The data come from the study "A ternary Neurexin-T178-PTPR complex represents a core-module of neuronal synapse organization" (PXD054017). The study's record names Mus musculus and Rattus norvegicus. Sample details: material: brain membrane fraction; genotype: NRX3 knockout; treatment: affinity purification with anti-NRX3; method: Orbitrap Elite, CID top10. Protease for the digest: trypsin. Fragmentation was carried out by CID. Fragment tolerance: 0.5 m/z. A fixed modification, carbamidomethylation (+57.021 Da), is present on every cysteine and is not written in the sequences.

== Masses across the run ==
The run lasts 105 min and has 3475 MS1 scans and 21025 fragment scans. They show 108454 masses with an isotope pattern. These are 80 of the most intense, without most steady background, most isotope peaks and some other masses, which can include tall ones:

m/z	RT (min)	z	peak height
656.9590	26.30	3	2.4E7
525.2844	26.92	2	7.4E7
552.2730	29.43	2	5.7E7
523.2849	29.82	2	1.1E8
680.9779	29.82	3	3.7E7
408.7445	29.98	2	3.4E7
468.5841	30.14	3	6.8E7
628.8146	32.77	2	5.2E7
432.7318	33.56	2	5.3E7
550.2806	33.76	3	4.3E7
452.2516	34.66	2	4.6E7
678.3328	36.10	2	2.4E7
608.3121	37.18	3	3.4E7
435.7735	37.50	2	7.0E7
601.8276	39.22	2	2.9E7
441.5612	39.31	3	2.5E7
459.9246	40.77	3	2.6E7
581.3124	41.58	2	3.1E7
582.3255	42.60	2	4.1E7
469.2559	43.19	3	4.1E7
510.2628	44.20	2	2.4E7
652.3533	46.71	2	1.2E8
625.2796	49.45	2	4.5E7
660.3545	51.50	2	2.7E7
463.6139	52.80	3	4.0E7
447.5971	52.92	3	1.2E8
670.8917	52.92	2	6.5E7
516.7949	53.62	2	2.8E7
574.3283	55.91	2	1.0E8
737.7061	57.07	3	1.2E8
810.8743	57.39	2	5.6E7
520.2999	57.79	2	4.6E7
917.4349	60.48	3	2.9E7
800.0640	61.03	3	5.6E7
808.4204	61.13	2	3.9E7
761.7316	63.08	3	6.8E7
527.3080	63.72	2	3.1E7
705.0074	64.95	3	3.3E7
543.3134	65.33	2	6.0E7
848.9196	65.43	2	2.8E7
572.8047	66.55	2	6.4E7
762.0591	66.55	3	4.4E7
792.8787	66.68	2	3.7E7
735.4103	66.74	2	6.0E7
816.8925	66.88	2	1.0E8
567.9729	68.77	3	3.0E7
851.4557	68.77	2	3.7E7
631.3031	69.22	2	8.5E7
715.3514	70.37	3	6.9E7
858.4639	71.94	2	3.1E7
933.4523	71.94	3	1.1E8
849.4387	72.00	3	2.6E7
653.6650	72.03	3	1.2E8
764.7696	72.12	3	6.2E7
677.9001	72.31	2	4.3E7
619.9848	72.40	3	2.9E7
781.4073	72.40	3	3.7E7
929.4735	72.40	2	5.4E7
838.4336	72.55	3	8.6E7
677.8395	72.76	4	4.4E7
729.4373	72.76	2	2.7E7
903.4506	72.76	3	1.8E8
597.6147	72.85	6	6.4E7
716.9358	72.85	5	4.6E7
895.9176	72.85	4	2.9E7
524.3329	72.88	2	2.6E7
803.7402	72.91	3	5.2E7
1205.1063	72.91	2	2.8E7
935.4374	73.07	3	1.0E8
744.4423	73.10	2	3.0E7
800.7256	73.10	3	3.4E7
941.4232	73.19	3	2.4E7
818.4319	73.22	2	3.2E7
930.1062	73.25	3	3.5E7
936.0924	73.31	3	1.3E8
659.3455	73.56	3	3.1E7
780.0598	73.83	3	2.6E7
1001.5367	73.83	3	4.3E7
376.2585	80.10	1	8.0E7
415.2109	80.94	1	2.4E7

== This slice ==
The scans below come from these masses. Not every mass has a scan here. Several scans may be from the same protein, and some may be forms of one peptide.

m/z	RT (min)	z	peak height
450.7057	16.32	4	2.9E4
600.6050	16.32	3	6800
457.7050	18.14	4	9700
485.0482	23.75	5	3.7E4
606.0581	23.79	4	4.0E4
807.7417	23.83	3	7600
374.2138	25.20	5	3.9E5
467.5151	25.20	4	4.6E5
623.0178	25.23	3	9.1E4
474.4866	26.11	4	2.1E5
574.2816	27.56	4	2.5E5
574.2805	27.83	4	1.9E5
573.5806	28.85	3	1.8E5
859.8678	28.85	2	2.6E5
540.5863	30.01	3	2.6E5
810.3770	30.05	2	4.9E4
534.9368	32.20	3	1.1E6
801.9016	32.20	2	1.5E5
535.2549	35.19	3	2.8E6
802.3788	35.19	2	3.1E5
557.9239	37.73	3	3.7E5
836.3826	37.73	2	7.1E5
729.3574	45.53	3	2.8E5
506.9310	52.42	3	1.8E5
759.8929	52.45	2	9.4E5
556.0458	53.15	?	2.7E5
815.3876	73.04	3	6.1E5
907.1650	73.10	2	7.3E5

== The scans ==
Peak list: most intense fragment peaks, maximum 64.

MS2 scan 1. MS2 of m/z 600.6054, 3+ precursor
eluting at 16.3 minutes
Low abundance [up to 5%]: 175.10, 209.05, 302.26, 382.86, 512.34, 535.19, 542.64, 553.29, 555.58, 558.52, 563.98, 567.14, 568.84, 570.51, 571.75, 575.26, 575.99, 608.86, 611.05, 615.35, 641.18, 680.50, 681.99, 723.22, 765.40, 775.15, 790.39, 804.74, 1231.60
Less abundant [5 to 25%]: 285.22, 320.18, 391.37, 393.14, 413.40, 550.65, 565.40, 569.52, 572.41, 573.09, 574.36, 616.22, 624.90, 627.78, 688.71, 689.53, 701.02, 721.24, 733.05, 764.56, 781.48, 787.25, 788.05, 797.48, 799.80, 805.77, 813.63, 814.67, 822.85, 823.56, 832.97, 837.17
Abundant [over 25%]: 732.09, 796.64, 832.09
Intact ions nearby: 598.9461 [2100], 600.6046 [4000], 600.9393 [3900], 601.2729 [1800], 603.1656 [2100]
Proposed sequence: HAESQYSSEPDRTHR
Posterior probability: 99%
Close rivals: none
Protein: a variant or close relative of Regulating synaptic membrane exocytosis protein 1 (Rims1, Q99NE5, Mus musculus)
Fragment matches: y1 (175.10), b3-H2O (320.18), y3 (413.40), b5 (553.29), y4 (569.52), b11^2 or y10-NH3^2 (616.22), y12^2 (732.09), y6 (781.48), y13^2 (796.64), b14^2 (813.63), y14^2 (832.09), b11 (1231.60)

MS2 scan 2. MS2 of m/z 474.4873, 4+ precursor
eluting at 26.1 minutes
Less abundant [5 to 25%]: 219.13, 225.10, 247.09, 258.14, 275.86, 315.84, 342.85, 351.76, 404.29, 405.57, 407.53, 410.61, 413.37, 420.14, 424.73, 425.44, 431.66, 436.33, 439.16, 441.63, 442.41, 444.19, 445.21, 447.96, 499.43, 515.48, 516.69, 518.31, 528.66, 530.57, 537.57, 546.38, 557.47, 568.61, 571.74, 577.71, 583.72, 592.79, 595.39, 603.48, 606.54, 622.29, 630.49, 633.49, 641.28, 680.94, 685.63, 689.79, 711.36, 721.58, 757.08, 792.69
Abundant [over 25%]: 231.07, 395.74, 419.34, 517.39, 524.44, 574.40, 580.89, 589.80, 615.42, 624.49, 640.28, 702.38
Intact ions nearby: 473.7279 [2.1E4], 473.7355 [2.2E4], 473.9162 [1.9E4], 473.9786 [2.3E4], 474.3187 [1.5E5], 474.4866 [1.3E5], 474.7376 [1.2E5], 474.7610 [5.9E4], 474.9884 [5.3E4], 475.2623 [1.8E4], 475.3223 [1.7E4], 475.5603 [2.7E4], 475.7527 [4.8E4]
Proposed sequence: HSSAAADAHGEGSSLLKEK
Posterior probability: 99%
Close rivals: none
Protein: Oxidation resistance protein 1 (Oxr1, Q4KMM3, Mus musculus)
Fragment matches: b2 (225.10), y11^3 (395.74), y3 (404.29), y12^3 (419.34), b9^2 (424.73), b5-H2O (436.33), b10-H2O^2 (444.19), y4 (517.39), y4 13C (518.31), y10^2 (524.44), b12^2 (546.38), b13^2 (589.80), y11^2 (592.79), b7-H2O (622.29), b14-H2O^2 (624.49), y5 (630.49), b14^2 (633.49), b7 (640.28), b7 13C (641.28), b15^2 (689.79), b8 (711.36), y14^2 (721.58), y15^2 (757.08), y16^2 (792.69)

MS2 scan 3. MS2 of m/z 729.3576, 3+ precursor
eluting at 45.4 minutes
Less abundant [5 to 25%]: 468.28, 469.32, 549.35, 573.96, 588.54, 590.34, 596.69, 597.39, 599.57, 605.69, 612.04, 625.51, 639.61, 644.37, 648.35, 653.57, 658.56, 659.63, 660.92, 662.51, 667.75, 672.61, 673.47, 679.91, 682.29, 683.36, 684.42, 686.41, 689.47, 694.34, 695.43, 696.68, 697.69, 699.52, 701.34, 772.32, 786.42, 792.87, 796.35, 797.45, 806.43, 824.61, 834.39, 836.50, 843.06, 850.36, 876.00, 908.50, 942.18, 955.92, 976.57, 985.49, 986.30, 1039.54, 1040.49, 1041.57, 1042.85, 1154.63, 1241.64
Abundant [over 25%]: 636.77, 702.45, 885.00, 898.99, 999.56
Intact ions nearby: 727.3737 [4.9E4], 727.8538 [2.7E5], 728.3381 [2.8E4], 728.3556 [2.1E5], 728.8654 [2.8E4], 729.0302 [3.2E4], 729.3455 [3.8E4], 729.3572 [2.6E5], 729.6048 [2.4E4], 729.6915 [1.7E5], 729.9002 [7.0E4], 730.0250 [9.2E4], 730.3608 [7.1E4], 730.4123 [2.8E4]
Proposed sequence: TSSNPGALSHET(+27.99)GLSGLETATK
Posterior probability: 60%
Close rivals: TSSNPGALS(+27.99)HETGLSGLETATK (15%); something else (25%)
Protein: Oxidation resistance protein 1 (Oxr1, Q4KMM3, Mus musculus), if the peptide is right
Fragment matches (best match): b5-H2O (469.32), y5 (549.35), b12^2 (605.69), b13-H2O^2 (625.51), y6-H2O (644.37), y6 (662.51), y13^2 (686.41), y7-H2O (701.34), y7-NH3 (702.45), y15^2 (786.42), y8 (806.43), y17^2 (850.36), y18^2 (898.99), y19^2 (955.92), y10 (976.57), y20^2 (999.56)

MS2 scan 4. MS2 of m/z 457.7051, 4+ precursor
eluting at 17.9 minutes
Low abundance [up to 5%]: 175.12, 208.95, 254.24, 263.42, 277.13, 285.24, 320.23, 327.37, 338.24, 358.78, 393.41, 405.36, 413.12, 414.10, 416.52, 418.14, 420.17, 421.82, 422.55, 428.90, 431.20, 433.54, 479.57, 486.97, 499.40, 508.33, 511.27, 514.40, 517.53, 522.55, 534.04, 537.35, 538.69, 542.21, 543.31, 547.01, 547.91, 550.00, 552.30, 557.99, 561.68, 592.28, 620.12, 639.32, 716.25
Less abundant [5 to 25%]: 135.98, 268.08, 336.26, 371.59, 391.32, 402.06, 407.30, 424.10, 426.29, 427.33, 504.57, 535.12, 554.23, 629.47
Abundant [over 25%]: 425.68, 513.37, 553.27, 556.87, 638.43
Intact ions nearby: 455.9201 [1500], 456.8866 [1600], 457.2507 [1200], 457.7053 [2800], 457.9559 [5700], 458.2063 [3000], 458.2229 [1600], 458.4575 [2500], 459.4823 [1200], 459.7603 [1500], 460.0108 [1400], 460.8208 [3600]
Proposed sequence: HAESQYSS(+27.99)EPDRTHR
Posterior probability: 70%
Close rivals: HAESQYS(+27.99)SEPDRTHR (15%); something else (15%)
Protein: a variant or close relative of Regulating synaptic membrane exocytosis protein 1 (Rims1, Q99NE5, Mus musculus)
Fragment matches (best match): immonium Y (135.98), y1 (175.12), b3 (338.24), y9^3 (371.59), y6^2 (391.32), y10^3 (426.29), y8^2 (513.37), b5 (553.27), b5 13C (554.23), y9^2 (556.87), y10-H2O^2 (629.47), y10^2 (638.43), b6 (716.25)

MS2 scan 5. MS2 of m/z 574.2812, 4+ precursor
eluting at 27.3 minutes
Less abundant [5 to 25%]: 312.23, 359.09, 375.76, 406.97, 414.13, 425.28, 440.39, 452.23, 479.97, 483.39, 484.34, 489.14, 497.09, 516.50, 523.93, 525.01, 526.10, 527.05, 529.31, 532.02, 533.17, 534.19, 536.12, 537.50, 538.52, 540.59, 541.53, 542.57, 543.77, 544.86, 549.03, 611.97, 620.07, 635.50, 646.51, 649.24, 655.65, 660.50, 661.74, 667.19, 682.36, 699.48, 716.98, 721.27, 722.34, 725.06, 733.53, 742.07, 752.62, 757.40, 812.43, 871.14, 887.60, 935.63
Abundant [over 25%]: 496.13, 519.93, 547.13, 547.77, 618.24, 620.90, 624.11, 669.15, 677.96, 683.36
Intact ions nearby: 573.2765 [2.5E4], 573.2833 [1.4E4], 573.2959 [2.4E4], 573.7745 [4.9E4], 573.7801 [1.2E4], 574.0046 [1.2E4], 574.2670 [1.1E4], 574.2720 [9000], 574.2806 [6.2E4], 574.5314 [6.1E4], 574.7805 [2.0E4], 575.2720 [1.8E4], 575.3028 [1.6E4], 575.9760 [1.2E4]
Proposed sequence: TPIIEEEQNN(+0.98)SANTQKHPSR
Posterior probability: 50%
Close rivals: TPIIEEEQN(+0.98)NSANTQKHPSR (35%); TPIIEEEQNNSAN(+0.98)TQKHPSR (10%)
Protein: Oxidation resistance protein 1 (Oxr1, Q4KMM3, Mus musculus)
Fragment matches (best match): b3 (312.23), y3 (359.09), b4 (425.28), y4 (496.13), y4 13C (497.09), y11^2 (620.90), y5 or y16^3 (624.11), y12^2 (677.96), b6 (683.36), b13^2 (721.27), y13^2 (742.07), b7 (812.43), y15^2 (871.14), y16^2 (935.63)

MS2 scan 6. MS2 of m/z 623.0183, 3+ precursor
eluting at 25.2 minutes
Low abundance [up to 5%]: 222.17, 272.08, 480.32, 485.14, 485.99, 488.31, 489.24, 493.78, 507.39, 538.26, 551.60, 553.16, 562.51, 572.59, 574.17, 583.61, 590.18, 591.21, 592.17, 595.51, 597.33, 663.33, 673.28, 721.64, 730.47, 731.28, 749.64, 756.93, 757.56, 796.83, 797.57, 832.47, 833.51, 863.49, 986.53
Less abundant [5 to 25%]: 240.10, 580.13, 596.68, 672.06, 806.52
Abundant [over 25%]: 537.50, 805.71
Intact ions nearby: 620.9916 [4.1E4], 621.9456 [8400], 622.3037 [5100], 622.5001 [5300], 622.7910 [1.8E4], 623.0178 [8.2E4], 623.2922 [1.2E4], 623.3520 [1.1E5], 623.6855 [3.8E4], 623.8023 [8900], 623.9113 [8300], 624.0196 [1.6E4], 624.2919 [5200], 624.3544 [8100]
Proposed sequence: EKPAVLKDQQGQELKR
Posterior probability: 99%
Close rivals: none
Protein: Oxidation resistance protein 1 (Oxr1, Q4KMM3, Mus musculus)
Fragment matches: b2-H2O (240.10), y14^3 (537.50), y9^2 (551.60), y15^3 (580.13), y11^2 (672.06), y12^2 (721.64), y6 (730.47), y13^2 (756.93), y14^2 (805.71)

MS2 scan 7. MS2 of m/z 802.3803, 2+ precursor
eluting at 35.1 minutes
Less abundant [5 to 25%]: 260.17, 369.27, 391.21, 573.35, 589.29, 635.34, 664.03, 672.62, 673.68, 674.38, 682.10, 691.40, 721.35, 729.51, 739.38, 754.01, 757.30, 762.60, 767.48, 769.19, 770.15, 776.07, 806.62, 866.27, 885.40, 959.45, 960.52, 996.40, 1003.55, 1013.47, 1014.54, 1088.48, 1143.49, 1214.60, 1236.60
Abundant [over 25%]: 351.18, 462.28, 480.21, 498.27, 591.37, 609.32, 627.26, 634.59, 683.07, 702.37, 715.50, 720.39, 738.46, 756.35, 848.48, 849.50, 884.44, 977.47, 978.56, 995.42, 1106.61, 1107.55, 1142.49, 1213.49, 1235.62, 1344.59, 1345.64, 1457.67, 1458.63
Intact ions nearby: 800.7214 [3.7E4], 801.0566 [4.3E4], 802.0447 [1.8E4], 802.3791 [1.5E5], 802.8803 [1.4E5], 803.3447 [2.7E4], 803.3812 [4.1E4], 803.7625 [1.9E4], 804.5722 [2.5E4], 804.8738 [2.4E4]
Proposed sequence: (-17.03)-QKEEEEKEEAMLK
Posterior probability: 99%
Close rivals: none
Protein: Regulating synaptic membrane exocytosis protein 1 (Rims1, Q99NE5, Mus musculus)
Fragment matches: y2 (260.17), b3-H2O (351.18), b3 (369.27), y3 (391.21), y4 (462.28), b4-H2O (480.21), b4 (498.27), y5-H2O (573.35), y5 (591.37), b5-H2O (609.32), b5 (627.26), y11^2 (683.07), y6 (720.39), y6 13C (721.35), b12^2 (729.51), b6 (756.35), b6 13C (757.30), y7 (848.48), y7 13C (849.50), b7 (884.44), b7 13C (885.40), y8 (977.47), y8 13C (978.56), b8-H2O (995.42), b8 (1013.47), b8 13C (1014.54), y9 (1106.61), y9 13C (1107.55), b9 (1142.49), b9 13C (1143.49), b10 (1213.49), b10 13C (1214.60), y10 (1235.62), y10 13C (1236.60), b11 (1344.59), b11 13C (1345.64), b12 (1457.67), b12 13C (1458.63)

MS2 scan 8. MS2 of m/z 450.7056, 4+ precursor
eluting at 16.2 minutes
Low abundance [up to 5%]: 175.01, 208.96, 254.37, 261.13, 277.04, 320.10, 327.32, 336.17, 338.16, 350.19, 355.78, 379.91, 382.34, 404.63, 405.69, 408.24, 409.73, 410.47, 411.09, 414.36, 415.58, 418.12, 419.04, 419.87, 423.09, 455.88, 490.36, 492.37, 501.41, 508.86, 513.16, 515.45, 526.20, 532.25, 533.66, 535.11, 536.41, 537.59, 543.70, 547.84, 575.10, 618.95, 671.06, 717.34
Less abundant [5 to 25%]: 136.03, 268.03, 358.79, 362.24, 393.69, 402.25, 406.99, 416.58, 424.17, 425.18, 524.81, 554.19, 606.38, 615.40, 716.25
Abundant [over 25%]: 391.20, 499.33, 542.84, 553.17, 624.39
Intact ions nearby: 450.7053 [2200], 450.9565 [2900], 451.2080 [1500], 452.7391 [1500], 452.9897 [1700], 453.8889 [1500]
Proposed sequence: HAESQYSSEPDRTHR
Posterior probability: 99%
Close rivals: none
Protein: a variant or close relative of Regulating synaptic membrane exocytosis protein 1 (Rims1, Q99NE5, Mus musculus)
Fragment matches: immonium Y (136.03), y1 (175.01), b2 (208.96), b3-H2O (320.10), b3 (338.16), y9^3 (362.24), y6^2 (391.20), b7^2 (402.25), y10^3 (416.58), y7^2 (455.88), y8^2 (499.33), y9^2 (542.84), b5 (553.17), b5 13C (554.19), y10-H2O^2 (615.40), y10^2 (624.39), b6 (716.25), b6 13C (717.34)

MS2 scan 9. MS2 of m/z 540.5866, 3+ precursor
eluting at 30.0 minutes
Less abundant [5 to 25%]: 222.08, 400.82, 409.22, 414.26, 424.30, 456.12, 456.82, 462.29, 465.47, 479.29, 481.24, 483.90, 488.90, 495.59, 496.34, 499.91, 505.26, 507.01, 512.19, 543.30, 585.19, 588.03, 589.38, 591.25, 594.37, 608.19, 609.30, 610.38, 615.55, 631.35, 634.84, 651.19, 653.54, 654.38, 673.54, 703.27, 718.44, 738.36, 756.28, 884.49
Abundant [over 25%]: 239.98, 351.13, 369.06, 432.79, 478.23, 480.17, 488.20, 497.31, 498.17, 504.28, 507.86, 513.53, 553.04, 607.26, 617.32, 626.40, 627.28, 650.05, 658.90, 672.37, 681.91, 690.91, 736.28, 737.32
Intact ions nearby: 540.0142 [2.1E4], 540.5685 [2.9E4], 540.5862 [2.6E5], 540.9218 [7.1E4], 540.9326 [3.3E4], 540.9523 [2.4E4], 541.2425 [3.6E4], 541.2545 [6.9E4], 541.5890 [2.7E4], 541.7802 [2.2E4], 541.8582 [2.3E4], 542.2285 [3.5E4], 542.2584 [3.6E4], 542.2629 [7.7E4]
Relative to scan 7, this peptide measures about 15.99 Da heavier. Shared peaks include scan 7's b4 and b6. Shifted by that mass, divided by the ion's charge: that scan's y4 to 478.23, y5 to 607.26, y6 to 736.28, y11^2 to 690.91.
Proposed sequence: (-17.03)-QKEEEEKEEAM(+15.99)LK
Posterior probability: 99%
Close rivals: none
Protein: Regulating synaptic membrane exocytosis protein 1 (Rims1, Q99NE5, Mus musculus)
Fragment matches: b2-H2O (222.08), b2 or y4^2 (239.98), b3-H2O (351.13), b3 or y6^2 (369.06), y7^2 (432.79), y4 (478.23), y4 13C (479.29), b4-H2O (480.17), b4-H2O 13C (481.24), y8^2 (497.31), b4 (498.17), y5 (607.26), y5 13C (608.19), y10^2 (626.40), y11^2 (690.91), y6 (736.28), b6 (756.28)

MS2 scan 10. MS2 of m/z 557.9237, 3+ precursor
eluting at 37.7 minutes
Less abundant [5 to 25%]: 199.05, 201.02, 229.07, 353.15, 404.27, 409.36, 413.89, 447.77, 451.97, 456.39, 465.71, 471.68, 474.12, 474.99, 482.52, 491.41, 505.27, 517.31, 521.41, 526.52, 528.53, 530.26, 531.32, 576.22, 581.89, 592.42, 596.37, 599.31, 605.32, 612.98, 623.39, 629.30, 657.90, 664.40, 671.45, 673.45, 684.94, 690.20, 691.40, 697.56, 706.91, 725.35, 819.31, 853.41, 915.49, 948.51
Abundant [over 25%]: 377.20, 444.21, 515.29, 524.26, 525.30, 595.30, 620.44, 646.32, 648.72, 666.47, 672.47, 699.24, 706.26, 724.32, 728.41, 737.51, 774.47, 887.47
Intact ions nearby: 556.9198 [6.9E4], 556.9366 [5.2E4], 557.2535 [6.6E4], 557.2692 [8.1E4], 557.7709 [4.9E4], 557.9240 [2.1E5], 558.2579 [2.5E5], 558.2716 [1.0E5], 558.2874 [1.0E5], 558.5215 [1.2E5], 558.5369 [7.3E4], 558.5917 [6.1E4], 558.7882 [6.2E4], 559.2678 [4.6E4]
Proposed sequence: VVSSTSEEEEAFTEK
Posterior probability: 99%
Close rivals: none
Protein: Oxidation resistance protein 1 (Oxr1, Q4KMM3, Mus musculus)
Fragment matches: b2 (199.05), y3 (377.20), b9-H2O^2 (465.71), y4 (524.26), b10-H2O^2 (530.26), y5 (595.30), y5 13C (596.37), b12^2 (648.72), b13^2 (699.24), y6 (724.32), y6 13C (725.35), y13^2 (737.51), b8 (819.31), y7 (853.41), b9 (948.51)

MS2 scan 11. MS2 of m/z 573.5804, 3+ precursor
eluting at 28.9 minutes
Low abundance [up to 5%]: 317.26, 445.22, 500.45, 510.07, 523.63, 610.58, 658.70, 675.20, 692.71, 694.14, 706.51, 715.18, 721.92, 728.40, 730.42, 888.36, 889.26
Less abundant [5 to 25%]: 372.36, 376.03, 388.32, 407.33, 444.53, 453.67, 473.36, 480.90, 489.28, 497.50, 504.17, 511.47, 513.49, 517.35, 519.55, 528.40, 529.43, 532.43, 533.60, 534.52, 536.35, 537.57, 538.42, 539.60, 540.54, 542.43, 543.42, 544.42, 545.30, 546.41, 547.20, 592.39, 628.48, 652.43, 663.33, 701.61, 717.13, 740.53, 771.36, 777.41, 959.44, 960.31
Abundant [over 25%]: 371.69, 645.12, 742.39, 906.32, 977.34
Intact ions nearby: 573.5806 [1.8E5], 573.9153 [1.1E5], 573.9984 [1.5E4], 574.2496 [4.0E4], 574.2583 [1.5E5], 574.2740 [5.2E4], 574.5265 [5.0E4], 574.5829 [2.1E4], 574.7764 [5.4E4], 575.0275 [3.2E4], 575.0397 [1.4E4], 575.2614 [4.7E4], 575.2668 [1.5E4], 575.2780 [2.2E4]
Proposed sequence: MDESEANEAPAGEAAAR
Posterior probability: 99%
Close rivals: none
Protein: Oxidation resistance protein 1 (Oxr1, Q4KMM3, Mus musculus)
Fragment matches: y3 (317.26), y8^2 (371.69), b3 (376.03), y4 (388.32), y9^2 (407.33), b8^2 (453.67), b9^2 (489.28), y5 (517.35), b10^2 (537.57), b6-H2O (645.12), b14^2 (701.61), y8 (742.39), b7 (777.41), b8 (906.32), b9-NH3 (960.31), b9 (977.34)

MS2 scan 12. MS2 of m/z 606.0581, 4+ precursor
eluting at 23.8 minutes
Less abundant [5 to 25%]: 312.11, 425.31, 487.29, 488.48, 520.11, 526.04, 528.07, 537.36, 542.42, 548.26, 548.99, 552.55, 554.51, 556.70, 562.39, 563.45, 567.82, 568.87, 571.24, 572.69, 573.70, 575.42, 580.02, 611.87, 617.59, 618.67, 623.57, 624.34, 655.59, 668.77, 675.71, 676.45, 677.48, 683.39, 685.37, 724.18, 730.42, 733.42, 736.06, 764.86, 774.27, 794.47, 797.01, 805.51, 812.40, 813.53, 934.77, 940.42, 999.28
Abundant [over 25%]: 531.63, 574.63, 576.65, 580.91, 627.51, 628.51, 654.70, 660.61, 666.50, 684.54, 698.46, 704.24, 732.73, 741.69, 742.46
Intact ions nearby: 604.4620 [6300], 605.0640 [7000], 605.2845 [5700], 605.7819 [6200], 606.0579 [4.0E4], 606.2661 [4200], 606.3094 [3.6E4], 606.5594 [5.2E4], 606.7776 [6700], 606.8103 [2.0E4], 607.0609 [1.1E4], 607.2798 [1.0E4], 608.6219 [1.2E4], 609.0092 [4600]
Proposed sequence: TPIIEEEQNNSANTQKHPSRK
Posterior probability: 99%
Close rivals: none
Protein: Oxidation resistance protein 1 (Oxr1, Q4KMM3, Mus musculus)
Fragment matches: b3 (312.11), b4 (425.31), y4 (487.29), y5 (624.34), y11^2 (627.51), y17^3 (666.50), b6 (683.39), y12^2 (684.54), y18^3 (704.24), y13^2 (741.69), b7-H2O (794.47), y14^2 (805.51), b7 (812.40), b7 13C (813.53), y16^2 (934.77), b8 (940.42), y17^2 (999.28)

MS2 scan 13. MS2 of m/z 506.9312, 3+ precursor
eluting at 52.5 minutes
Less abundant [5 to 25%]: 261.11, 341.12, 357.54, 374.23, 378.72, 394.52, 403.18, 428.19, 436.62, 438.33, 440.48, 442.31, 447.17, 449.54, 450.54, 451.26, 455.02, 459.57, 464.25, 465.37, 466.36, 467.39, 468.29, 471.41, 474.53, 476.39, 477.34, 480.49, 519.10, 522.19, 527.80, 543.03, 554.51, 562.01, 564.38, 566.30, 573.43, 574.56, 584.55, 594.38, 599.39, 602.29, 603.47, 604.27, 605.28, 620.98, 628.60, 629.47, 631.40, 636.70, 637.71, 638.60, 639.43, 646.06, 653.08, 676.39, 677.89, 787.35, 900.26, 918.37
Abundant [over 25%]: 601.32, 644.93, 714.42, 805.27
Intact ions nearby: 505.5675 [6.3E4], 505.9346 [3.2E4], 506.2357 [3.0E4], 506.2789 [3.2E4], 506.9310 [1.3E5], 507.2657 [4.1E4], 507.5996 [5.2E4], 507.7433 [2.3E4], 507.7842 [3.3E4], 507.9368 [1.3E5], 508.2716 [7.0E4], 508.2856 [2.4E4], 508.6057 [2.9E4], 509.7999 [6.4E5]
Proposed sequence: FDTTPNELVQLNK
Posterior probability: 99%
Close rivals: none
Protein: Oxidation resistance protein 1 (Oxr1, Q4KMM3, Mus musculus)
Fragment matches: y2 (261.11), y3 (374.23), b7^2 (403.18), b4-H2O (447.17), y9^2 (527.80), b10^2 (573.43), y5 (601.32), y5 13C (602.29), y6 (714.42), b7-H2O (787.35), b7 (805.27), b8 (918.37)

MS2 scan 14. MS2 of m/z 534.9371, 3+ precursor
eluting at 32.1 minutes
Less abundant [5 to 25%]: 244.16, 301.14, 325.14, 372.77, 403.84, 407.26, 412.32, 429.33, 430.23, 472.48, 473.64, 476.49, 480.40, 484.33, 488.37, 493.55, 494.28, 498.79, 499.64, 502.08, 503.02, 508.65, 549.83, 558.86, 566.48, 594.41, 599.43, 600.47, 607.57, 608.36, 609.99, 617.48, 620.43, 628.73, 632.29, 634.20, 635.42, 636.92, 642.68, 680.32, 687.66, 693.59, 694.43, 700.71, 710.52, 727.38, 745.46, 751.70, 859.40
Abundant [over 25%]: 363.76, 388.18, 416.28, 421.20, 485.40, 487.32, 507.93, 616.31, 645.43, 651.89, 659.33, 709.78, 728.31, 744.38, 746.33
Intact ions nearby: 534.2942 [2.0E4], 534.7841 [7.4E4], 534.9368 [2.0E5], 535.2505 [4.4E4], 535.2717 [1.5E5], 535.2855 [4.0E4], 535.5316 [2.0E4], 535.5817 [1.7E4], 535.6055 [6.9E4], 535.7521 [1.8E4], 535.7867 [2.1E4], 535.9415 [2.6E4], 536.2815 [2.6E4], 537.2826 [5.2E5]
Proposed sequence: GGDKATESLQEVSGPK
Posterior probability: 99%
Close rivals: none
Protein: Oxidation resistance protein 1 (Oxr1, Q4KMM3, Mus musculus)
Fragment matches: y2 (244.16), y3 (301.14), y7^2 (372.77), y4 (388.18), b9-H2O^2 (421.20), y8^2 or b5 (429.33), b9^2 (430.23), b10-H2O^2 (485.40), y5 (487.32), y5 13C (488.37), b10^2 (494.28), b11^2 (558.86), b12^2 (608.36), y6 (616.31), y6 13C (617.48), b13^2 (651.89), b7 (659.33), b14^2 (680.32), y13^2 (687.66), y7-NH3 (727.38), y7 (744.38), y7 13C (745.46), b8 (746.33), b9 (859.40)

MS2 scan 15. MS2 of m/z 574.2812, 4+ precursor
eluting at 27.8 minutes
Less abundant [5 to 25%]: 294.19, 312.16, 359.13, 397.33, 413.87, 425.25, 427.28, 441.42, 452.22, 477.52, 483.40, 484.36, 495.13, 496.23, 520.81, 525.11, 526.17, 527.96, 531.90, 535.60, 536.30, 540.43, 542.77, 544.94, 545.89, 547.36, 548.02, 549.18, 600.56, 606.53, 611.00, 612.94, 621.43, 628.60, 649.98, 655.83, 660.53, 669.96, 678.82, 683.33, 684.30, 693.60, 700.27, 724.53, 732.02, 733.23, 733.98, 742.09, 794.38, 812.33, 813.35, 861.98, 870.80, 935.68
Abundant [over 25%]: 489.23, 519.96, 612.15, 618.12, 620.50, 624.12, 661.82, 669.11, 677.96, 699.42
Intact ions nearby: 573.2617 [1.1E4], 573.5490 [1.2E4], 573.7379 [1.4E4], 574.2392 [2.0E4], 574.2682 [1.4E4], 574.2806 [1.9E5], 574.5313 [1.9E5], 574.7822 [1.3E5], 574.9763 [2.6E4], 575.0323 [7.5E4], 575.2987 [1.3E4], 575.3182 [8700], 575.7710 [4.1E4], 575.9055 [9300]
Against scan 12, this peptide measures about 127.11 Da lighter. Shared peaks include that scan's b3, b4, b6 and b7. Moved by the same mass, divided by the ion's charge: scan 12's y12^2 to 620.50 (y11^2 here), y13^2 to 677.96 (y12^2 here), y14^2 to 742.09 (y13^2 here), y16^2 to 870.80 (y15^2 here), y18^3 to 661.82 (y17^3 here).
Proposed sequence: TPIIEEEQN(+0.98)NSANTQKHPSR
Posterior probability: 55%
Close rivals: TPIIEEEQNN(+0.98)SANTQKHPSR (30%); TPIIEEEQNNSAN(+0.98)TQKHPSR (5%)
Protein: Oxidation resistance protein 1 (Oxr1, Q4KMM3, Mus musculus)
Fragment matches (best match): b3 (312.16), y3 (359.13), b4 (425.25), y7^2 (427.28), y8^2 (484.36), y4 (496.23), y9^2 (519.96), y11^2 (620.50), y17^3 (661.82), y12^2 (677.96), b6 (683.33), b6 13C (684.30), y13^2 (742.09), b7-H2O (794.38), b7 (812.33), b7 13C (813.35), y15-H2O^2 (861.98), y15^2 (870.80)

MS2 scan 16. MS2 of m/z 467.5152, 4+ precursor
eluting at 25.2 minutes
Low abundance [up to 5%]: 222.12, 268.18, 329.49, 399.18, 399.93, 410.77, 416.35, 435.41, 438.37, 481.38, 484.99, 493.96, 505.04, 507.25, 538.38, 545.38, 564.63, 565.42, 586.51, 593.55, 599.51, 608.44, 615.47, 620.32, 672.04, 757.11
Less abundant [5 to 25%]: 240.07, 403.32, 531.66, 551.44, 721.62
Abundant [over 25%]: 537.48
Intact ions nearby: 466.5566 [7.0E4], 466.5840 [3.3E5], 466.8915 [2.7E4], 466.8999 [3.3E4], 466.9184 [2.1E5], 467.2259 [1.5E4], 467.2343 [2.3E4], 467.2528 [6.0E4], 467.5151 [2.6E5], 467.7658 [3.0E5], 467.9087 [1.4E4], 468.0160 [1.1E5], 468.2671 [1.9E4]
The same neutral mass as scan 6, at another charge and at about the same time. The peaks in common include scan 6's y9^2, y11^2, y12^2, y13^2 and y14^3.
Proposed sequence: EKPAVLKDQQGQELKR
Posterior probability: 99%
Close rivals: none
Protein: Oxidation resistance protein 1 (Oxr1, Q4KMM3, Mus musculus)
Fragment matches: b2-H2O (240.07), b5-H2O (507.25), y14^3 (537.48), y9^2 (551.44), y10^2 (615.47), y11^2 (672.04), y12^2 (721.62), y13^2 (757.11)

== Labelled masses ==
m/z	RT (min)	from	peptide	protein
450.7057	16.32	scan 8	HAESQYSSEPDRTHR	a variant or close relative of Rims1
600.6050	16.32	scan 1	HAESQYSSEPDRTHR	a variant or close relative of Rims1
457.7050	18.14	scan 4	HAESQYSS(+27.99)EPDRTHR (site uncertain)	a variant or close relative of Rims1
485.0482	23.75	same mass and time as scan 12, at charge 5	TPIIEEEQNNSANTQKHPSRK	Oxr1
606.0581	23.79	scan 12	TPIIEEEQNNSANTQKHPSRK	Oxr1
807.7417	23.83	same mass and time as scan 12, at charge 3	TPIIEEEQNNSANTQKHPSRK	Oxr1
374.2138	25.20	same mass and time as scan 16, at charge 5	EKPAVLKDQQGQELKR	Oxr1
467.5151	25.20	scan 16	EKPAVLKDQQGQELKR	Oxr1
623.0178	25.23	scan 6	EKPAVLKDQQGQELKR	Oxr1
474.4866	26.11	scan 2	HSSAAADAHGEGSSLLKEK	Oxr1
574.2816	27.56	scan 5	TPIIEEEQNN(+0.98)SANTQKHPSR (site uncertain)	Oxr1
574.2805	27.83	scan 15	TPIIEEEQN(+0.98)NSANTQKHPSR (site uncertain)	Oxr1
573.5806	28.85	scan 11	MDESEANEAPAGEAAAR	Oxr1
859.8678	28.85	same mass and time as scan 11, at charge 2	MDESEANEAPAGEAAAR	Oxr1
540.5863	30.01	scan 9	(-17.03)-QKEEEEKEEAM(+15.99)LK	Rims1
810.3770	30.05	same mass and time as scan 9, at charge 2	(-17.03)-QKEEEEKEEAM(+15.99)LK	Rims1
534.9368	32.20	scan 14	GGDKATESLQEVSGPK	Oxr1
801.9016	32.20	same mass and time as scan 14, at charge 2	GGDKATESLQEVSGPK	Oxr1
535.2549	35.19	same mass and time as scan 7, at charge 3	(-17.03)-QKEEEEKEEAMLK	Rims1
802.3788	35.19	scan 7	(-17.03)-QKEEEEKEEAMLK	Rims1
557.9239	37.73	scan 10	VVSSTSEEEEAFTEK	Oxr1
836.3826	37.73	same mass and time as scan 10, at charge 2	VVSSTSEEEEAFTEK	Oxr1
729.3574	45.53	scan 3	TSSNPGALSHET(+27.99)GLSGLETATK (uncertain)	Oxr1, if the peptide is right
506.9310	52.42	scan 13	FDTTPNELVQLNK	Oxr1
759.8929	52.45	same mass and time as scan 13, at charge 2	FDTTPNELVQLNK	Oxr1
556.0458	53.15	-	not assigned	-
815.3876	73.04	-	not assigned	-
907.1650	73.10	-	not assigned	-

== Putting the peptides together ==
- Scans 1, 4, 7, 8 and 9: 2 peptides of Regulating synaptic membrane exocytosis protein 1 (Rims1, Q99NE5, Mus musculus) or of its close relatives.
- Scans 2, 5, 6, 10, 11, 12, 13, 14, 15 and 16: 8 peptides of Oxidation resistance protein 1 (Oxr1, Q4KMM3, Mus musculus). These scans cover residues 44-64, 115-127, 199-213, 416-431, 471-486, 524-542 and 626-642 of its 866 residues. Scan 3 may belong here too.